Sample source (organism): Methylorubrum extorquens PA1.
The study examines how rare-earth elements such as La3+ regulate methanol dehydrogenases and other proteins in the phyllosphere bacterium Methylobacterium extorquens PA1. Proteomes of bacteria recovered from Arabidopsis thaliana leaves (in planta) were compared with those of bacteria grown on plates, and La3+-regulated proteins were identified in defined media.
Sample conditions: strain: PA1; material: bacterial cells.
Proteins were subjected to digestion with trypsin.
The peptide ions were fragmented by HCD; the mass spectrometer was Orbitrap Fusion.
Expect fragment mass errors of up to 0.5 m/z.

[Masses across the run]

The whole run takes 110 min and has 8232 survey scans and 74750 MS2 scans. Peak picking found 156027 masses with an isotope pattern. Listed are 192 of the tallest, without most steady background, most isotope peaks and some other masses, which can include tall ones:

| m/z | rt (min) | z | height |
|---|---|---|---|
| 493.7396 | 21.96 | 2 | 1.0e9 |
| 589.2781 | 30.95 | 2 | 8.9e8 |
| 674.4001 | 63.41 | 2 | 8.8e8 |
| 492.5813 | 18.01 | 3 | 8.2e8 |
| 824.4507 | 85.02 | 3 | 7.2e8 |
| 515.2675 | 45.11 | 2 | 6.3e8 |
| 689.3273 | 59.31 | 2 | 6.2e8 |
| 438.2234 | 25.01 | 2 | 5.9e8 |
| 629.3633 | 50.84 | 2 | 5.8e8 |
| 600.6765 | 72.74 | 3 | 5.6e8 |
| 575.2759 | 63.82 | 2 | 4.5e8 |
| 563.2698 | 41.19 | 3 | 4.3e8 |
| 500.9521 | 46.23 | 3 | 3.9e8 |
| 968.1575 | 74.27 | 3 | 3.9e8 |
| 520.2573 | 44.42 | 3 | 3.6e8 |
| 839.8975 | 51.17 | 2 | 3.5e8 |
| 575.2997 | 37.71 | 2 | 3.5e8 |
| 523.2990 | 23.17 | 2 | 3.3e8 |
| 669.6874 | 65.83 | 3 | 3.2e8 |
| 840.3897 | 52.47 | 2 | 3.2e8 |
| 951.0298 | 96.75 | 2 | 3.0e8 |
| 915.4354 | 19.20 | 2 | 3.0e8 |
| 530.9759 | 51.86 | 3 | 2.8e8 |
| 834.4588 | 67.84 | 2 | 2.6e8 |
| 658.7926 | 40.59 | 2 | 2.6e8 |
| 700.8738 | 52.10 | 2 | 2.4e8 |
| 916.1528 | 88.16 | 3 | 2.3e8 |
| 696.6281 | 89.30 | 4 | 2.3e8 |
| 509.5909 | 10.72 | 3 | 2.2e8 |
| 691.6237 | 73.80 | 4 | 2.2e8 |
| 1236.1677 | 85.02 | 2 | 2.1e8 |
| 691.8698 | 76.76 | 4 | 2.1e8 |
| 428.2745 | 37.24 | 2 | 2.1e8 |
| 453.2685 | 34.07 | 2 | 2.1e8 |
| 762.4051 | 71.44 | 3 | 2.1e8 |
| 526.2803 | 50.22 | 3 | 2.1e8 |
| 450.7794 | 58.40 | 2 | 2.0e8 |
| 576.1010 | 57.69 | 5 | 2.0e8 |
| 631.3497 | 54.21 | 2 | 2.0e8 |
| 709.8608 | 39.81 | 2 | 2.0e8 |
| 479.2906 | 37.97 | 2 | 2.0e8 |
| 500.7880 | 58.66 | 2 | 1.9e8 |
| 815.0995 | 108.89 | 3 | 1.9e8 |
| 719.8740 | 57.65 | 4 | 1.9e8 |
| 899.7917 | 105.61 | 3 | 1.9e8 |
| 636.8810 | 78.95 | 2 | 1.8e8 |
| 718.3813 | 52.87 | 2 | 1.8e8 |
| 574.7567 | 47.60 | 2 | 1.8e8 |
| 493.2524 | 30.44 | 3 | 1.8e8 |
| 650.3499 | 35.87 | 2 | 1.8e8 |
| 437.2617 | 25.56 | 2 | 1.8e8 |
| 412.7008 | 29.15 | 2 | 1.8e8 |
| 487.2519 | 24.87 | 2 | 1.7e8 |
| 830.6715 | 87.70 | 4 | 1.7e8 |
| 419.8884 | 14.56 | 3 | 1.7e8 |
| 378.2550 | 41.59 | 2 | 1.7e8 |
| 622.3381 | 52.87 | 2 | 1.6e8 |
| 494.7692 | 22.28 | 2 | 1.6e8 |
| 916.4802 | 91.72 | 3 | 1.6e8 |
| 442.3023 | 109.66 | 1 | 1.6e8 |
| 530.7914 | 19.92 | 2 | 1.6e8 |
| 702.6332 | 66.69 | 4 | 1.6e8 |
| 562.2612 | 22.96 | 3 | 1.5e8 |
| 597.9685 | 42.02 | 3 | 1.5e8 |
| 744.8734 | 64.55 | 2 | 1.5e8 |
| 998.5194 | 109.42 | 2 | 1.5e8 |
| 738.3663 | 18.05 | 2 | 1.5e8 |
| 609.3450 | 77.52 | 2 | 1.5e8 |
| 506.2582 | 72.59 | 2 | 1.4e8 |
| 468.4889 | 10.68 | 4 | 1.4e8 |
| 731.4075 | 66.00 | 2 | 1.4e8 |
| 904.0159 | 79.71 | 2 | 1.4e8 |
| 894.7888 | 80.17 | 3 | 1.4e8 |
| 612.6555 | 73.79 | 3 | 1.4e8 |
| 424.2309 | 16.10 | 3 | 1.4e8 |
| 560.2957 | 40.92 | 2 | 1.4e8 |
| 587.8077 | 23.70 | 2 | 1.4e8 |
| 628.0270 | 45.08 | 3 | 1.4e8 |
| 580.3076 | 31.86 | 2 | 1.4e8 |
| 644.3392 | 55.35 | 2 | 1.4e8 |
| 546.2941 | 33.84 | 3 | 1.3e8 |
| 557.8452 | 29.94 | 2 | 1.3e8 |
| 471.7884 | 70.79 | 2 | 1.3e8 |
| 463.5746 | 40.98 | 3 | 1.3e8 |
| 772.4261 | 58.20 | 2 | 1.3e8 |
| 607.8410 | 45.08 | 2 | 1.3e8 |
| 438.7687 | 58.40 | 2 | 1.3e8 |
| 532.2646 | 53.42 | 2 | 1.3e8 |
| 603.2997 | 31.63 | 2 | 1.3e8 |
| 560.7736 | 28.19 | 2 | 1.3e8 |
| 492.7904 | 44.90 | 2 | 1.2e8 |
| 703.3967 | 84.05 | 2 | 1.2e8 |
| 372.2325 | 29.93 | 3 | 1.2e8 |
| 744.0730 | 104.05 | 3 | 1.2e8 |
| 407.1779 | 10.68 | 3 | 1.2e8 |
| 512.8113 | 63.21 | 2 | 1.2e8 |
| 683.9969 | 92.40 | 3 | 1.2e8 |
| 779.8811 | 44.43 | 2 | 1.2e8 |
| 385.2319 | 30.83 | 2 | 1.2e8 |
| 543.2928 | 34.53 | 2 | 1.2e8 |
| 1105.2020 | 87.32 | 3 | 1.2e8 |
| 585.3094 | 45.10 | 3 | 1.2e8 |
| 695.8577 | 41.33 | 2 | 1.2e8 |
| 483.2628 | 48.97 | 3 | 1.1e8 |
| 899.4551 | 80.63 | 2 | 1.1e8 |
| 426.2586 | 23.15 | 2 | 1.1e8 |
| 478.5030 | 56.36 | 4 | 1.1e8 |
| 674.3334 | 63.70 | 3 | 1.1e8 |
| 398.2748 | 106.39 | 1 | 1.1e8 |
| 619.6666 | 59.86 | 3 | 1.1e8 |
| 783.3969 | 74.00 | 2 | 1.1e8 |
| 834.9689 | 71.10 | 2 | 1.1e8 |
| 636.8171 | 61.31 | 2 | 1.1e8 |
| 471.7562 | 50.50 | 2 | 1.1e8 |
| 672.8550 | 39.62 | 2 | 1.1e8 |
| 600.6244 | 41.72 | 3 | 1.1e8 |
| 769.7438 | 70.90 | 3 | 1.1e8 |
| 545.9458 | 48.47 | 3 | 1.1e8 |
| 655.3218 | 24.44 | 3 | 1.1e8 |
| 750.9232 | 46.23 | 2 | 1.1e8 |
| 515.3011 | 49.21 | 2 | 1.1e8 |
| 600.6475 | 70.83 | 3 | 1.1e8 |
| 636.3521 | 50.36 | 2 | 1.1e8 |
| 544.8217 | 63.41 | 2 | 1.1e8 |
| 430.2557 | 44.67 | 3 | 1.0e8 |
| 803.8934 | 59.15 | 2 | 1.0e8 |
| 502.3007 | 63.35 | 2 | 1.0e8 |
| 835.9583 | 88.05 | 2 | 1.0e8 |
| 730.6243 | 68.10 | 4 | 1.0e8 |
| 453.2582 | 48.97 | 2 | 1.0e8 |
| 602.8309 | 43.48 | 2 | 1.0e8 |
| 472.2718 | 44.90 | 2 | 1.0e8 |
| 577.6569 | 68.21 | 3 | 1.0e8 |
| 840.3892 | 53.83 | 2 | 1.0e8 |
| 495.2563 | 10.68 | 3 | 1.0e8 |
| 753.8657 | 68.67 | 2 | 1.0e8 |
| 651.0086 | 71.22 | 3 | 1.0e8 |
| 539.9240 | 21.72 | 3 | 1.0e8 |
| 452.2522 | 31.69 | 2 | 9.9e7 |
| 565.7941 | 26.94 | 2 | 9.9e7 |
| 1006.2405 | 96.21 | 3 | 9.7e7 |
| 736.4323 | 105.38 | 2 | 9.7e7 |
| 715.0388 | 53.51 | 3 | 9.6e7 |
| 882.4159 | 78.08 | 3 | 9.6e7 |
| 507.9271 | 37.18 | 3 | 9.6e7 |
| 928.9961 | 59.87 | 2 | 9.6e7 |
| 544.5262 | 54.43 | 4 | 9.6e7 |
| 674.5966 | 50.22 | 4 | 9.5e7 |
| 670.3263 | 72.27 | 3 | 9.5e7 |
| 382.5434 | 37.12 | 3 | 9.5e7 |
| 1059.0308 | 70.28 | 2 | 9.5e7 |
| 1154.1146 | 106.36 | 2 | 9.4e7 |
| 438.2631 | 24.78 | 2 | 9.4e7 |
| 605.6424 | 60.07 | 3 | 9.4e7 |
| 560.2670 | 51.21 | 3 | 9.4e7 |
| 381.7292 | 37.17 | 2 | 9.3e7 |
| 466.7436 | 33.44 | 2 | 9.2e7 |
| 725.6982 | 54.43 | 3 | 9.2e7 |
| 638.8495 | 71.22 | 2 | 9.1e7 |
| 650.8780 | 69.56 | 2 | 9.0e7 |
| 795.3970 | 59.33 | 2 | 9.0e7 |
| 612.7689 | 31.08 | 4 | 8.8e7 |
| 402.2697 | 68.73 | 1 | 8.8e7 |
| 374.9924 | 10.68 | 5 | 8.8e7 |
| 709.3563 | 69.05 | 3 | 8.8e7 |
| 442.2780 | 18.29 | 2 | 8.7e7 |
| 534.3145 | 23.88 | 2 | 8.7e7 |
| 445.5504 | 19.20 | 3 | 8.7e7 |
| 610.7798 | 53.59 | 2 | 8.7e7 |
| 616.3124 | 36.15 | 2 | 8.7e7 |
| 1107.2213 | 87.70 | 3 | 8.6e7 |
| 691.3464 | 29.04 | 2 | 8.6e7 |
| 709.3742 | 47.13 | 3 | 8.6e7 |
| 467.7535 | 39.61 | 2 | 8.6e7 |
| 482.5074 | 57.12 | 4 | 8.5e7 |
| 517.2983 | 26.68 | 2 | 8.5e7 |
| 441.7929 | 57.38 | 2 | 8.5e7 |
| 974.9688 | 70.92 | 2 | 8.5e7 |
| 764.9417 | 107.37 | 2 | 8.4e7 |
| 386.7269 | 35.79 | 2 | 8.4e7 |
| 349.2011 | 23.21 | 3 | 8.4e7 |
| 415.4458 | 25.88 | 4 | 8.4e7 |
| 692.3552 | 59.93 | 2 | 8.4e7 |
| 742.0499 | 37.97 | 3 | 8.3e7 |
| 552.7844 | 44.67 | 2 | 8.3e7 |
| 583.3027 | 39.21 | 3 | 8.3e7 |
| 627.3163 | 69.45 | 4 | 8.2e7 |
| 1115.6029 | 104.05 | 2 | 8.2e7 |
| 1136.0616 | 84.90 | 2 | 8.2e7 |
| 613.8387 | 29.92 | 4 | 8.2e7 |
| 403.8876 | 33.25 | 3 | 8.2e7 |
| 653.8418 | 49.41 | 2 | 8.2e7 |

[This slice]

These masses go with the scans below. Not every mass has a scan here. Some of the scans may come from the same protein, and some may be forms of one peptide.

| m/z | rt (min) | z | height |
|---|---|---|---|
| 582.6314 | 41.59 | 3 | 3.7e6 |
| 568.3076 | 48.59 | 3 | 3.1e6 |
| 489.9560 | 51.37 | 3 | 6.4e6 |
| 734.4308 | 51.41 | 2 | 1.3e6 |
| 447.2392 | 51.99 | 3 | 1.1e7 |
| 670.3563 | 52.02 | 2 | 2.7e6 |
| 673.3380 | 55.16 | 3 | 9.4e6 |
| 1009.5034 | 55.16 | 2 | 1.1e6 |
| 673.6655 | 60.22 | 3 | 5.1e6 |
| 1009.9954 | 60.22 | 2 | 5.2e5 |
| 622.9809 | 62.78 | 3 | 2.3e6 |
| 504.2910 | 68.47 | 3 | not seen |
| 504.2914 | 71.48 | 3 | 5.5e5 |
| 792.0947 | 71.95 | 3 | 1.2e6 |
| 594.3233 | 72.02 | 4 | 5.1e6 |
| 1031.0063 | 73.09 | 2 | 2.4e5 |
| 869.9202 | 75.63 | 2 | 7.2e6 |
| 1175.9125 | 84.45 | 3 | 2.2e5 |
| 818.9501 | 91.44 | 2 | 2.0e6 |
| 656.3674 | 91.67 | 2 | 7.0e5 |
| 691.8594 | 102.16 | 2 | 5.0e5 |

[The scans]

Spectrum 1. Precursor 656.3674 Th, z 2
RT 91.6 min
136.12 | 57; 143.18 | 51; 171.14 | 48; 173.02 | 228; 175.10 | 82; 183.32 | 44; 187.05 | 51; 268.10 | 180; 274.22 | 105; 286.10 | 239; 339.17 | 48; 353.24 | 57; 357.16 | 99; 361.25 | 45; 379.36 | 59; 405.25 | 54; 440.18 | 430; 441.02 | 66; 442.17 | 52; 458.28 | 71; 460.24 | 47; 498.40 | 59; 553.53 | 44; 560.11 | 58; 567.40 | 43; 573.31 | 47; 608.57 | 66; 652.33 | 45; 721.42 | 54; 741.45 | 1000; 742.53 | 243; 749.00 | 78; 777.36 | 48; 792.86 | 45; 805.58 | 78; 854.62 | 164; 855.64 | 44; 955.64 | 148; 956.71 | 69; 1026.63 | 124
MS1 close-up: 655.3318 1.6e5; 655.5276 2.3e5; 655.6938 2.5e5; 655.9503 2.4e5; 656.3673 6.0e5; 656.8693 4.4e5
Potential peptides:
- (carb)-EIATLPAIVGER [85%]
Source protein: Formylmethanofuran dehydrogenase subunit A (Mext_1826, A0ABF7PFH0, Methylorubrum extorquens)
Identified fragments:
y1	175.10
y3	361.25
y4	460.24
y5	573.31
y7	741.45
y8	854.62
y9	955.64
y10	1026.63
b1	173.02
b2	286.10
b3	357.16
b4	458.28
b2-H2O	268.10
b3-H2O	339.17
b4-H2O	440.18
b7-H2O	721.42
b4-H2O+i	441.02
y7+i	742.53
y8+i	855.64
y9+i	956.71

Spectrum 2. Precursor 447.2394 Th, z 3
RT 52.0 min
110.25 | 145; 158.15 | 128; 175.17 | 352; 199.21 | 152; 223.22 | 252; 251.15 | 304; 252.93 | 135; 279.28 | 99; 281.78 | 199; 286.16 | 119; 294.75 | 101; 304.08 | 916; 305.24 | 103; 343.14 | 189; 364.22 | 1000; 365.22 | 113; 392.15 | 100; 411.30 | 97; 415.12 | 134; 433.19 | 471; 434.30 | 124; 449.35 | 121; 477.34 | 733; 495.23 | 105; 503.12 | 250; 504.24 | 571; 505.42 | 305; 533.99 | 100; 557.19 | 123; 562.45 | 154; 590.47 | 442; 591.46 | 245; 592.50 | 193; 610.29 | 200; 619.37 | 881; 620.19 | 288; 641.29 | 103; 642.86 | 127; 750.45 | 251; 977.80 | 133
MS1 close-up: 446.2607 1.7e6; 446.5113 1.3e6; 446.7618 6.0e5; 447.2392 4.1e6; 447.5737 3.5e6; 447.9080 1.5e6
Potential peptides:
- IIHLLMDAEER [99%]
Source protein: Formylmethanofuran dehydrogenase subunit A (Mext_1826, A0ABF7PFH0, Methylorubrum extorquens)
Identified fragments:
y1	175.17
y2	304.08
y3	433.19
y4	504.24
y4(2+)	252.93
y5	619.37
y6	750.45
y9(2+)	557.19
b3	364.22
b4	477.34
b5	590.47
y1-NH3	158.15
y2-H2O	286.16
y3-H2O	415.12
a2	199.21
a4	449.35
b3+i	365.22
y3+i	434.30
y5+i	620.19

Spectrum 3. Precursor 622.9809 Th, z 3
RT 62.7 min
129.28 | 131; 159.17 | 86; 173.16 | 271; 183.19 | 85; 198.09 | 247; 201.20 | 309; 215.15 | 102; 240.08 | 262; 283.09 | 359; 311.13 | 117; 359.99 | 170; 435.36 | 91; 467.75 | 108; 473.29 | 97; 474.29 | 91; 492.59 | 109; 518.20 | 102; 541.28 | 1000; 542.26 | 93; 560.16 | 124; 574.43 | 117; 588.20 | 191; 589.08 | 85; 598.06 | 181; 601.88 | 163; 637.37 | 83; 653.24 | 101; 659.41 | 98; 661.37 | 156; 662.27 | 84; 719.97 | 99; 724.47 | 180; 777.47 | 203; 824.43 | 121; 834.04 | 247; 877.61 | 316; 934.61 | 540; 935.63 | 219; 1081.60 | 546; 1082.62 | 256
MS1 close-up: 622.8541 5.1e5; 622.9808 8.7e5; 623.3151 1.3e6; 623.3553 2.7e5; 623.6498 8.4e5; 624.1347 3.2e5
Potential peptides:
- LSLDDEIPC(cam)YGLSTRK [99%]
Source protein: Formylmethanofuran dehydrogenase subunit A (Mext_1826, A0ABF7PFH0, Methylorubrum extorquens)
Identified fragments:
y6	661.37
y7	824.43
y8(2+)	492.59
y9	1081.60
y9(2+)	541.28
y10(2+)	598.06
y12(2+)	719.97
y13(2+)	777.47
y14(2+)	834.04
y15(2+)	877.61
b2	201.20
y4-H2O	473.29
b2-H2O	183.19
a2	173.16
y9+i	1082.62

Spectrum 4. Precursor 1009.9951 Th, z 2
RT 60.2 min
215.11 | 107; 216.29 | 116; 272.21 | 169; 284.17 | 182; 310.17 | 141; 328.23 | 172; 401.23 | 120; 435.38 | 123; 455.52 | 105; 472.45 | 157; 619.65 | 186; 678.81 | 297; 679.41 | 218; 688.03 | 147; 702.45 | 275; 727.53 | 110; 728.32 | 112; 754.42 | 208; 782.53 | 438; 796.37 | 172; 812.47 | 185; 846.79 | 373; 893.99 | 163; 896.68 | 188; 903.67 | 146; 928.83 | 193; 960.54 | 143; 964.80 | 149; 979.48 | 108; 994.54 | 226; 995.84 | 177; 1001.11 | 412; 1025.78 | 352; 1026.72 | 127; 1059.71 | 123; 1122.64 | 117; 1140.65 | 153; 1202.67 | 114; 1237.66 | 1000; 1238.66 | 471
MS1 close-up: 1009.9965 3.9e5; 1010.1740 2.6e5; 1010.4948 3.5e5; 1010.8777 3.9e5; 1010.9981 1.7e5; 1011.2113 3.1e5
Potential peptides:
- TILTTDHPN(deam)GGVFTEYPR [98%]
Source protein: Formylmethanofuran dehydrogenase subunit A (Mext_1826, A0ABF7PFH0, Methylorubrum extorquens)
Identified fragments:
y2	272.21
y3	435.38
y6	812.47
y9	1025.78
y10	1140.65
y11	1237.66
y11(2+)	619.65
y12(2+)	688.03
y15(2+)	846.79
b2	215.11
b3	328.23
b7	782.53
b9	994.54
y10-H2O	1122.64
y16-H2O(2+)	893.99
a7	754.42
parent-H2O(2+)	1001.11
y9+i	1026.72
y11+i	1238.66

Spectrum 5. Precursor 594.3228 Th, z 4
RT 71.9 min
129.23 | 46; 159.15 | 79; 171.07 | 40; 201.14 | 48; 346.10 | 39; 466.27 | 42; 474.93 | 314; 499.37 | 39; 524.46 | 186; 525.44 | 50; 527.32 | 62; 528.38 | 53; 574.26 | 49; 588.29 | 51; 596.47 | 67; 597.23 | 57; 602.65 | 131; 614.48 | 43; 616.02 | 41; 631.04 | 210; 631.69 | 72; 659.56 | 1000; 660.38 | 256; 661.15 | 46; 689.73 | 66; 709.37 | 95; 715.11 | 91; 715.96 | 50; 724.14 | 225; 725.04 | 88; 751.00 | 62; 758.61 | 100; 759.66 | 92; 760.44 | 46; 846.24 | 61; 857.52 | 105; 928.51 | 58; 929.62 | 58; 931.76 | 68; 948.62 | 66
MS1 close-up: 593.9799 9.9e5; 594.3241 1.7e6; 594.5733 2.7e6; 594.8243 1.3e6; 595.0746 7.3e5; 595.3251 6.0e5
Potential peptides:
- KWVISAGDAEGGGVVPFLYRPR [90%]
Source protein: Formylmethanofuran dehydrogenase subunit A (Mext_1826, A0ABF7PFH0, Methylorubrum extorquens)
Identified fragments:
y7	948.62
y7(2+)	474.93
y8(2+)	524.46
y10(2+)	602.65
y11(2+)	631.04
y12(2+)	659.56
y13(2+)	724.14
b4	527.32
b5	614.48
b8	857.52
b9	928.51
y13-H2O(2+)	715.11
b5-H2O	596.47
a4	499.37
W immonium	159.15

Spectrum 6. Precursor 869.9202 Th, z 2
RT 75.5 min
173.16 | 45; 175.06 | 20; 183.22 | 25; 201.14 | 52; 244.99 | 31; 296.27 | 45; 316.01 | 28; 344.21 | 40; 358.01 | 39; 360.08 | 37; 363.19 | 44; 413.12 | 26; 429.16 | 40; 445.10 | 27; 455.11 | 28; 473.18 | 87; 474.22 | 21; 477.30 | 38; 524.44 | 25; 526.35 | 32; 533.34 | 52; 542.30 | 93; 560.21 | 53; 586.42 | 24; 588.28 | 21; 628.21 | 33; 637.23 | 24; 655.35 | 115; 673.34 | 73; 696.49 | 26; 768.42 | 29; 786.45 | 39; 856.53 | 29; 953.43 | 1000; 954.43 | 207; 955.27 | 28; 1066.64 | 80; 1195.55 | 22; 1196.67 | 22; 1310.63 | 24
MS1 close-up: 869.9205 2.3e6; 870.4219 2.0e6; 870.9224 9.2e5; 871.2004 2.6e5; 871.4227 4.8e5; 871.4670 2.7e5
Relative to scan 3, this peptide measures about 128.10 Da lighter. The peaks in common include that scan's b2. Moved by the same mass, divided by the ion's charge: scan 3's y6 to 533.34 (y5 here), y7 to 696.49 (y6 here), y9 to 953.43 (y8 here), y9(2+) to 477.30 (y8(2+) here).
Potential peptides:
- LSLDDEIPC(cam)YGLSTR [99%]
Source protein: Formylmethanofuran dehydrogenase subunit A (Mext_1826, A0ABF7PFH0, Methylorubrum extorquens)
Identified fragments:
y1	175.06
y3	363.19
y5	533.34
y6	696.49
y7	856.53
y8	953.43
y8(2+)	477.30
y9	1066.64
y10	1195.55
y11	1310.63
b2	201.14
b6	673.34
b7	786.45
b2-H2O	183.22
b3-H2O	296.27
b5-H2O	526.35
b6-H2O	655.35
b7-H2O	768.42
a2	173.16
y8+i	954.43

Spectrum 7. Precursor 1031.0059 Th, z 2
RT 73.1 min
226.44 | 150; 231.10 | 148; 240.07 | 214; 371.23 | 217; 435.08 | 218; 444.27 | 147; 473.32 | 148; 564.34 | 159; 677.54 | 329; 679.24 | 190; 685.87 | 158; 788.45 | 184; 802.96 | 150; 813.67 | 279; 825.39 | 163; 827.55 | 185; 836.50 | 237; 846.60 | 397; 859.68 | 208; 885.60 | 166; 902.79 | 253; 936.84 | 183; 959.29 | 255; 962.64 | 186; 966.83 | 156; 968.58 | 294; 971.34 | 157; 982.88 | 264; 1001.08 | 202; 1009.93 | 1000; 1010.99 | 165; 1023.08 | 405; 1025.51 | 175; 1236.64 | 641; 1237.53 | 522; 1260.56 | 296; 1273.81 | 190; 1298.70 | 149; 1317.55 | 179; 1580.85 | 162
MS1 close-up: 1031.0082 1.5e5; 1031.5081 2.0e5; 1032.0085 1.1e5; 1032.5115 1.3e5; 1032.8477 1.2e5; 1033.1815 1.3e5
Potential peptides:
- (carb)-TILTTDHPNGGVFTEYPR [40%]
Source protein: Formylmethanofuran dehydrogenase subunit A (Mext_1826, A0ABF7PFH0, Methylorubrum extorquens), if the peptide is right
Identified fragments:
y3	435.08
y4	564.34
y8	968.58
y9	1025.51
y11	1236.64
y16(2+)	902.79
y17(2+)	959.29
b3	371.23
b7	825.39
b2-H2O	240.07
a4	444.27
y11+i	1237.53

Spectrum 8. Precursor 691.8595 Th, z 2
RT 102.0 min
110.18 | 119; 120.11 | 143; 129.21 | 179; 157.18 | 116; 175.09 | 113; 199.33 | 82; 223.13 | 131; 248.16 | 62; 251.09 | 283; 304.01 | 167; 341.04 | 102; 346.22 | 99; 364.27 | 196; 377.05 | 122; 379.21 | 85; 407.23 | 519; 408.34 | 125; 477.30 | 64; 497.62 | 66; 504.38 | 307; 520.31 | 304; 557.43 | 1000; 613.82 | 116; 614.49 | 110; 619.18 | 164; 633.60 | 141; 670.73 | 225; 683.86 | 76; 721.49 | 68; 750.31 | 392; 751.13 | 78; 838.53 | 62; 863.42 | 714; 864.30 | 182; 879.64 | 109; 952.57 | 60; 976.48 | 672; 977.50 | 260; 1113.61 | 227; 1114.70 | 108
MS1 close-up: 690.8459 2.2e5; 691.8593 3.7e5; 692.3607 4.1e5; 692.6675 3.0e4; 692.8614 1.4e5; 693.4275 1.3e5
Against scan 2, this peptide measures about 43.01 Da heavier. Recurring here: scan 2's y1, y2, y4, y5, y6 and y9(2+). Moved by the same mass: scan 2's b3 to 407.23, b4 to 520.31, b5 to 633.60.
Potential peptides:
- (carb)-IIHLLMDAEER [85%]
Source protein: Formylmethanofuran dehydrogenase subunit A (Mext_1826, A0ABF7PFH0, Methylorubrum extorquens)
Identified fragments:
y1	175.09
y2	304.01
y4	504.38
y5	619.18
y6	750.31
y7	863.42
y8	976.48
y9	1113.61
y9(2+)	557.43
y10(2+)	613.82
b1	157.18
b3	407.23
b4	520.31
b5	633.60
b7	879.64
a1	129.21
a3	379.21
H immonium	110.18
b3+i	408.34
y6+i	751.13
y7+i	864.30
y8+i	977.50
y9+i	1114.70

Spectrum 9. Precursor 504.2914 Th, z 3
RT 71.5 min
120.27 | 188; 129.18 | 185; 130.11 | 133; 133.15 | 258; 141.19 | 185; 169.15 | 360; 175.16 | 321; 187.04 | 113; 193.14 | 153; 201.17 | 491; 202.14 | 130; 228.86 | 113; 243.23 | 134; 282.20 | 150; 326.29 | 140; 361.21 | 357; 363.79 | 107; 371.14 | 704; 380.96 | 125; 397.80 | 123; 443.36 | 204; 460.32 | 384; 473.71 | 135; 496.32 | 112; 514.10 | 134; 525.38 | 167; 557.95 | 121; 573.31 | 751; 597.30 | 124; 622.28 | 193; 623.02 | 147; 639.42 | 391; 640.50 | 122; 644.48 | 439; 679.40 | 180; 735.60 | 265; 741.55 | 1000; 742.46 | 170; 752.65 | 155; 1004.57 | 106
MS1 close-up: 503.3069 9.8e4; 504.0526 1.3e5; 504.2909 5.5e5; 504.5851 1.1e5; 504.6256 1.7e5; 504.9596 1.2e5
Against scan 1, this peptide measures about 199.13 Da heavier. The peaks in common include that scan's y1, y3, y4, y5 and y7.
Potential peptides:
- AK(carb)EIATLPAIVGER [55%]
- (carb)-AKEIATLPAIVGER [25%]
Source protein: Formylmethanofuran dehydrogenase subunit A (Mext_1826, A0ABF7PFH0, Methylorubrum extorquens), if the peptide is right
Identified fragments (best match):
y1	175.16
y3	361.21
y4	460.32
y5	573.31
y6	644.48
y7	741.55
y7(2+)	371.14
y10(2+)	514.10
b2	243.23
y4-NH3	443.36
b6-H2O	639.42
b6-H2O+i	640.50
y7+i	742.46

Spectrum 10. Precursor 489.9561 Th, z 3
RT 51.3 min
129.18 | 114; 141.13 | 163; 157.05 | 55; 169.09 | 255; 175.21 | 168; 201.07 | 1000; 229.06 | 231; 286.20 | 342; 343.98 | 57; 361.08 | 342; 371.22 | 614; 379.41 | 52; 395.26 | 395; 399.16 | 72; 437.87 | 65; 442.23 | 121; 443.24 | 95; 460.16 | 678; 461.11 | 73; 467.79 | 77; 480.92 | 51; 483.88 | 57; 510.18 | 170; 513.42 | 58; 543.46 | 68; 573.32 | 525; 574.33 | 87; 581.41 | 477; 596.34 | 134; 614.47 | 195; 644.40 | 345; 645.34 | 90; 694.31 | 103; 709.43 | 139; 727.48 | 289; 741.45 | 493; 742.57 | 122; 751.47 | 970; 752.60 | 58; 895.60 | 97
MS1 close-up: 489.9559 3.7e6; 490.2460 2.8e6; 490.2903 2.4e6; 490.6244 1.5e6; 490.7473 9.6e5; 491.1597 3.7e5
Relative to scan 1, the neutral mass is about 156.13 Da heavier. Recurring here: scan 1's y1, y3, y4, y5 and y7. Shifted by that mass: that scan's b3 to 513.42 (b5 here), b4 to 614.47 (b6 here).
Potential peptides:
- AKEIATLPAIVGER [99%]
Source protein: Formylmethanofuran dehydrogenase subunit A (Mext_1826, A0ABF7PFH0, Methylorubrum extorquens)
Identified fragments:
y1	175.21
y3	361.08
y4	460.16
y5	573.32
y6	644.40
y7	741.45
y7(2+)	371.22
b5	513.42
b6	614.47
b7	727.48
b9	895.60
y1-H2O	157.05
b6-H2O	596.34
b7-H2O	709.43
b4 or y4-H2O	442.23
y4+i	461.11
y5+i	574.33
y6+i	645.34
y7+i	742.57

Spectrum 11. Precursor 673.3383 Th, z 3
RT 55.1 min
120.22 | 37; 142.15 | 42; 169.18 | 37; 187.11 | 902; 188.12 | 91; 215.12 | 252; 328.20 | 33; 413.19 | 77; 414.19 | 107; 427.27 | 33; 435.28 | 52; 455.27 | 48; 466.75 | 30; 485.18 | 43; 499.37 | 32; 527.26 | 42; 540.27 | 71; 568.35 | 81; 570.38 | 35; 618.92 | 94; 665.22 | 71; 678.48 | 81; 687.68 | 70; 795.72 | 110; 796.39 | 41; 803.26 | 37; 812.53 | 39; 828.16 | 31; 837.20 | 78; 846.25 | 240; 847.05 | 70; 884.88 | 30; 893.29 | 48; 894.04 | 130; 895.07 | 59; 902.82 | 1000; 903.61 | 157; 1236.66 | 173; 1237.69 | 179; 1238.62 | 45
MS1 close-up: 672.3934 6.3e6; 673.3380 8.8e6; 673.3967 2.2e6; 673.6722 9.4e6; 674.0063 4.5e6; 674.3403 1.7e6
Relative to scan 4, this peptide measures about 0.98 Da lighter. The peaks in common include scan 4's b2, b3, y3, y6 and y12(2+).
Potential peptides:
- TILTTDHPNGGVFTEYPR [99%]
Source protein: Formylmethanofuran dehydrogenase subunit A (Mext_1826, A0ABF7PFH0, Methylorubrum extorquens)
Identified fragments:
y3	435.28
y5	665.22
y6	812.53
y10(2+)	570.38
y11	1236.66
y11(2+)	618.92
y12(2+)	687.68
y14(2+)	795.72
y15(2+)	846.25
y16(2+)	902.82
b2	215.12
b3	328.20
y12-H2O(2+)	678.48
a2	187.11
F immonium	120.22

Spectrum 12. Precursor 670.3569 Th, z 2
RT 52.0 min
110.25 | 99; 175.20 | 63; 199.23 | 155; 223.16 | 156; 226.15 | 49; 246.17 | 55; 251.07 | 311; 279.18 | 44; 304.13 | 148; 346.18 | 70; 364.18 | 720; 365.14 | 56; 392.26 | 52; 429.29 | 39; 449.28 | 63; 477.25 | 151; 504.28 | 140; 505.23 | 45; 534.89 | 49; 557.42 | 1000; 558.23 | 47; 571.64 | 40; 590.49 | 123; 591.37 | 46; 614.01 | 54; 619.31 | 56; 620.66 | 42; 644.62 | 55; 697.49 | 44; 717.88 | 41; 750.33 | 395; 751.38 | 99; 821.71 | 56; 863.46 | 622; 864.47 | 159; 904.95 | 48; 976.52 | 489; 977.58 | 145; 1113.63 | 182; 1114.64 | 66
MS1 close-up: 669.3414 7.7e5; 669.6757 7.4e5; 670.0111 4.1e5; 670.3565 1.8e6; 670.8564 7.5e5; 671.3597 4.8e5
The same neutral mass as scan 2, at another charge and at about the same time. The peaks in common include scan 2's b4, b5, y1, y2, y4, y5, y6 and y9(2+).
Potential peptides:
- IIHLLMDAEER [99%]
Source protein: Formylmethanofuran dehydrogenase subunit A (Mext_1826, A0ABF7PFH0, Methylorubrum extorquens)
Identified fragments:
y1	175.20
y2	304.13
y4	504.28
y5	619.31
y6	750.33
y7	863.46
y8	976.52
y9	1113.63
y9(2+)	557.42
y10(2+)	614.01
b3	364.18
b4	477.25
b5	590.49
b3-H2O	346.18
a2	199.23
a4	449.28
H immonium	110.25
b3+i	365.14
y4+i	505.23
b5+i	591.37
y6+i	751.38
y7+i	864.47
y8+i	977.58
y9+i	1114.64

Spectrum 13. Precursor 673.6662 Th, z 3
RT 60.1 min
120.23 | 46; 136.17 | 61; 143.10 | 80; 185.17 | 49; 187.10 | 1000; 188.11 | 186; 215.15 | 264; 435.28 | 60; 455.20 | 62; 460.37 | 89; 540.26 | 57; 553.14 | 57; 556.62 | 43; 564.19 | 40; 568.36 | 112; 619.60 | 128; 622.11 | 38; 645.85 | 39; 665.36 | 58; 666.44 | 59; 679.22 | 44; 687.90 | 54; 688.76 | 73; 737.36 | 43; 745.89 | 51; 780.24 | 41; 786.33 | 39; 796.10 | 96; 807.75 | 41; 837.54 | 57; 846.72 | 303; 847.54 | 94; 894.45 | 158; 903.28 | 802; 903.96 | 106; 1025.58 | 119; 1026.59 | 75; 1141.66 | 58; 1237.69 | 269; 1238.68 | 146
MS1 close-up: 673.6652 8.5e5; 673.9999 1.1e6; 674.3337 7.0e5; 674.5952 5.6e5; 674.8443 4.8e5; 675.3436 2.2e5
Same neutral mass as scan 4, at another charge and at about the same time. Shared peaks include that scan's b2, y3, y9, y11, y11(2+), y12(2+) and y15(2+).
Potential peptides:
- TILTTDHPN(deam)GGVFTEYPR [90%]
Source protein: Formylmethanofuran dehydrogenase subunit A (Mext_1826, A0ABF7PFH0, Methylorubrum extorquens)
Identified fragments:
y3	435.28
y4	564.19
y5	665.36
y9	1025.58
y11	1237.69
y11(2+)	619.60
y12(2+)	687.90
y14(2+)	796.10
y15(2+)	846.72
y16(2+)	903.28
b2	215.15
y15-H2O(2+)	837.54
a2	187.10
F immonium	120.23
Y immonium	136.17
y9+i	1026.59
y11+i	1238.68

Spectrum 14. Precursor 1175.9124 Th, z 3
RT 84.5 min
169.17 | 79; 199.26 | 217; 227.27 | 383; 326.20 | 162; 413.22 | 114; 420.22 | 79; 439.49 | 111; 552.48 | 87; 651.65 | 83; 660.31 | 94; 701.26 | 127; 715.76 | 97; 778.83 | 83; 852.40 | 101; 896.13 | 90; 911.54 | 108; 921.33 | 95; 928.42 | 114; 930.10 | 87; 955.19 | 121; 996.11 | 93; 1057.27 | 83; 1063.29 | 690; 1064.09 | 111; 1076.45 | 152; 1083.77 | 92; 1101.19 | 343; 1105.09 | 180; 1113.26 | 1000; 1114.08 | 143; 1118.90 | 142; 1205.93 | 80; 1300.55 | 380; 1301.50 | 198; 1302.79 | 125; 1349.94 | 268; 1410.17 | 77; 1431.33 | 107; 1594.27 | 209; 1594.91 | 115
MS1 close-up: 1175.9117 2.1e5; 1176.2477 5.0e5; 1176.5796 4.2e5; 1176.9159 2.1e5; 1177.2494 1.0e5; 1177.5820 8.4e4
Potential peptides:
- LLLPDLYVSESAPN(deam)GHPFAHAGGSGSWIGANYAR [35%]
Source protein: Formylmethanofuran dehydrogenase subunit A (Mext_1826, A0ABF7PFH0, Methylorubrum extorquens), if the peptide is right
Identified fragments:
y6(2+)	326.20
y22(2+)	1113.26
y26(2+)	1300.55
y27(2+)	1349.94
y28(2+)	1431.33
y31(3+)	1063.29
b2	227.27
b5	552.48
y10-H2O	1076.45
y17-H2O(2+)	852.40
b4-NH3	420.22
a2	199.26

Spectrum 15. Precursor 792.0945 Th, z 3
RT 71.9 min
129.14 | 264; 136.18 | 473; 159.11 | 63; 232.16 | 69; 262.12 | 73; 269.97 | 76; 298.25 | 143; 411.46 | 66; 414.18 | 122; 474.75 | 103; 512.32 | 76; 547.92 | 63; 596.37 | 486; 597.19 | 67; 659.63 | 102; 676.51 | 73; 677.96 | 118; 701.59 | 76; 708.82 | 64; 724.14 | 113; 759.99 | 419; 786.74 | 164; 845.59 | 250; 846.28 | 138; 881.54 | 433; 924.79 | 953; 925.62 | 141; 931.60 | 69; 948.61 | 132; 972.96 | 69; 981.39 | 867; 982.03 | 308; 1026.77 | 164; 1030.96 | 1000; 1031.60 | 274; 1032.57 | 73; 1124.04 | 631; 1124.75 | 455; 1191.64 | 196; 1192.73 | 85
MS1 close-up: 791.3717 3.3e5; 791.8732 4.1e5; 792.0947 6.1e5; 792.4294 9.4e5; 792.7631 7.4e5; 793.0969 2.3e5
Same neutral mass as scan 5, at another charge and at about the same time. Shared peaks include that scan's y7, y7(2+), y12(2+) and y13(2+).
Potential peptides:
- KWVISAGDAEGGGVVPFLYRPR [90%]
Source protein: Formylmethanofuran dehydrogenase subunit A (Mext_1826, A0ABF7PFH0, Methylorubrum extorquens)
Identified fragments:
y7	948.61
y7(2+)	474.75
y12(2+)	659.63
y13(2+)	724.14
y16(2+)	845.59
y18(2+)	924.79
y19(2+)	981.39
y20(2+)	1030.96
y21(2+)	1124.04
b3	414.18
y7-NH3	931.60
b2-NH3	298.25
b5-H2O	596.37
Y immonium	136.18
W immonium	159.11
b5-H2O+i	597.19

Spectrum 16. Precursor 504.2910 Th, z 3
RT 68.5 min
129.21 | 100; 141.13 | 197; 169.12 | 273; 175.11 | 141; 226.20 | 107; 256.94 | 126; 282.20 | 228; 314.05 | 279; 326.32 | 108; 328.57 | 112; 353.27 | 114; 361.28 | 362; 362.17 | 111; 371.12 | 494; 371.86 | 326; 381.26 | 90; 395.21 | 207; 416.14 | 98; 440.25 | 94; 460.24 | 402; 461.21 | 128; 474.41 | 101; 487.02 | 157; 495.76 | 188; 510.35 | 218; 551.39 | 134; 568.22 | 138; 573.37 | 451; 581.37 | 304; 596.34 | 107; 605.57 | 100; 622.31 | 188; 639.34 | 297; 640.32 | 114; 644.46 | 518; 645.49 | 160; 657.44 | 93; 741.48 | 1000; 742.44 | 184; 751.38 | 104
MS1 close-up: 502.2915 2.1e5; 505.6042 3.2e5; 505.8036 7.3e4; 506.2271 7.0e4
Compared with scan 10, this peptide measures about 43.00 Da heavier. Recurring here: scan 10's y1, y3, y4, y5, y6, y7 and y7(2+). Moved by the same mass: that scan's b6 to 657.44.
Potential peptides:
- (carb)-AKEIATLPAIVGER [50%]
- AK(carb)EIATLPAIVGER [35%]
Source protein: Formylmethanofuran dehydrogenase subunit A (Mext_1826, A0ABF7PFH0, Methylorubrum extorquens)
Identified fragments (best match):
y1	175.11
y3	361.28
y4	460.24
y5	573.37
y6	644.46
y7	741.48
y7(2+)	371.12
b6	657.44
b2-NH3	226.20
b6-H2O	639.34
y3+i	362.17
y4+i	461.21
y6+i	645.49
y7+i	742.44

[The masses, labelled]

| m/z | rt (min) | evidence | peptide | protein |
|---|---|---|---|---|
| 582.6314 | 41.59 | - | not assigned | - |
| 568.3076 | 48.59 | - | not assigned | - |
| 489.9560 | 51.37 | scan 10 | AKEIATLPAIVGER | Formylmethanofuran dehydrogenase subunit A (A0ABF7PFH0) |
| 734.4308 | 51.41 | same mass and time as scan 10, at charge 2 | AKEIATLPAIVGER | Formylmethanofuran dehydrogenase subunit A (A0ABF7PFH0) |
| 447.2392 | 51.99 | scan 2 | IIHLLMDAEER | Formylmethanofuran dehydrogenase subunit A (A0ABF7PFH0) |
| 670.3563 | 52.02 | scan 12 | IIHLLMDAEER | Formylmethanofuran dehydrogenase subunit A (A0ABF7PFH0) |
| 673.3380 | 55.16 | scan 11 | TILTTDHPNGGVFTEYPR | Formylmethanofuran dehydrogenase subunit A (A0ABF7PFH0) |
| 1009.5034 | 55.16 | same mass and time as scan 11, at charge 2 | TILTTDHPNGGVFTEYPR | Formylmethanofuran dehydrogenase subunit A (A0ABF7PFH0) |
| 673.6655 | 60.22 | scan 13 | TILTTDHPN(deam)GGVFTEYPR | Formylmethanofuran dehydrogenase subunit A (A0ABF7PFH0) |
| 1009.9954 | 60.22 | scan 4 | TILTTDHPN(deam)GGVFTEYPR | Formylmethanofuran dehydrogenase subunit A (A0ABF7PFH0) |
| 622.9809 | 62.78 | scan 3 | LSLDDEIPC(cam)YGLSTRK | Formylmethanofuran dehydrogenase subunit A (A0ABF7PFH0) |
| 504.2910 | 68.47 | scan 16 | (carb)-AKEIATLPAIVGER (site uncertain) | Formylmethanofuran dehydrogenase subunit A (A0ABF7PFH0) |
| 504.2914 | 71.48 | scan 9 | AK(carb)EIATLPAIVGER (uncertain) | Formylmethanofuran dehydrogenase subunit A (A0ABF7PFH0), if the peptide is right |
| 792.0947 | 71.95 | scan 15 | KWVISAGDAEGGGVVPFLYRPR | Formylmethanofuran dehydrogenase subunit A (A0ABF7PFH0) |
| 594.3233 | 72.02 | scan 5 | KWVISAGDAEGGGVVPFLYRPR | Formylmethanofuran dehydrogenase subunit A (A0ABF7PFH0) |
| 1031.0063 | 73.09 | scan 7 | (carb)-TILTTDHPNGGVFTEYPR (only a guess) | Formylmethanofuran dehydrogenase subunit A (A0ABF7PFH0), if the peptide is right |
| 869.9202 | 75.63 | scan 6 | LSLDDEIPC(cam)YGLSTR | Formylmethanofuran dehydrogenase subunit A (A0ABF7PFH0) |
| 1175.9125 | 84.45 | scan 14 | LLLPDLYVSESAPN(deam)GHPFAHAGGSGSWIGANYAR (only a guess) | Formylmethanofuran dehydrogenase subunit A (A0ABF7PFH0), if the peptide is right |
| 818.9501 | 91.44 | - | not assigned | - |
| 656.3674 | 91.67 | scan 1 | (carb)-EIATLPAIVGER | Formylmethanofuran dehydrogenase subunit A (A0ABF7PFH0) |
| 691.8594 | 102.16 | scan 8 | (carb)-IIHLLMDAEER | Formylmethanofuran dehydrogenase subunit A (A0ABF7PFH0) |

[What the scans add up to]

- Scans 1, 2, 3, 4, 5, 6, 8, 10, 11, 12, 13, 15 and 16: 7 peptides of Formylmethanofuran dehydrogenase subunit A (Mext_1826, A0ABF7PFH0, Methylorubrum extorquens). These scans cover residues 193-208, 327-348 and 372-414 of its 548 residues. Scans 7, 9 and 14 may belong here too.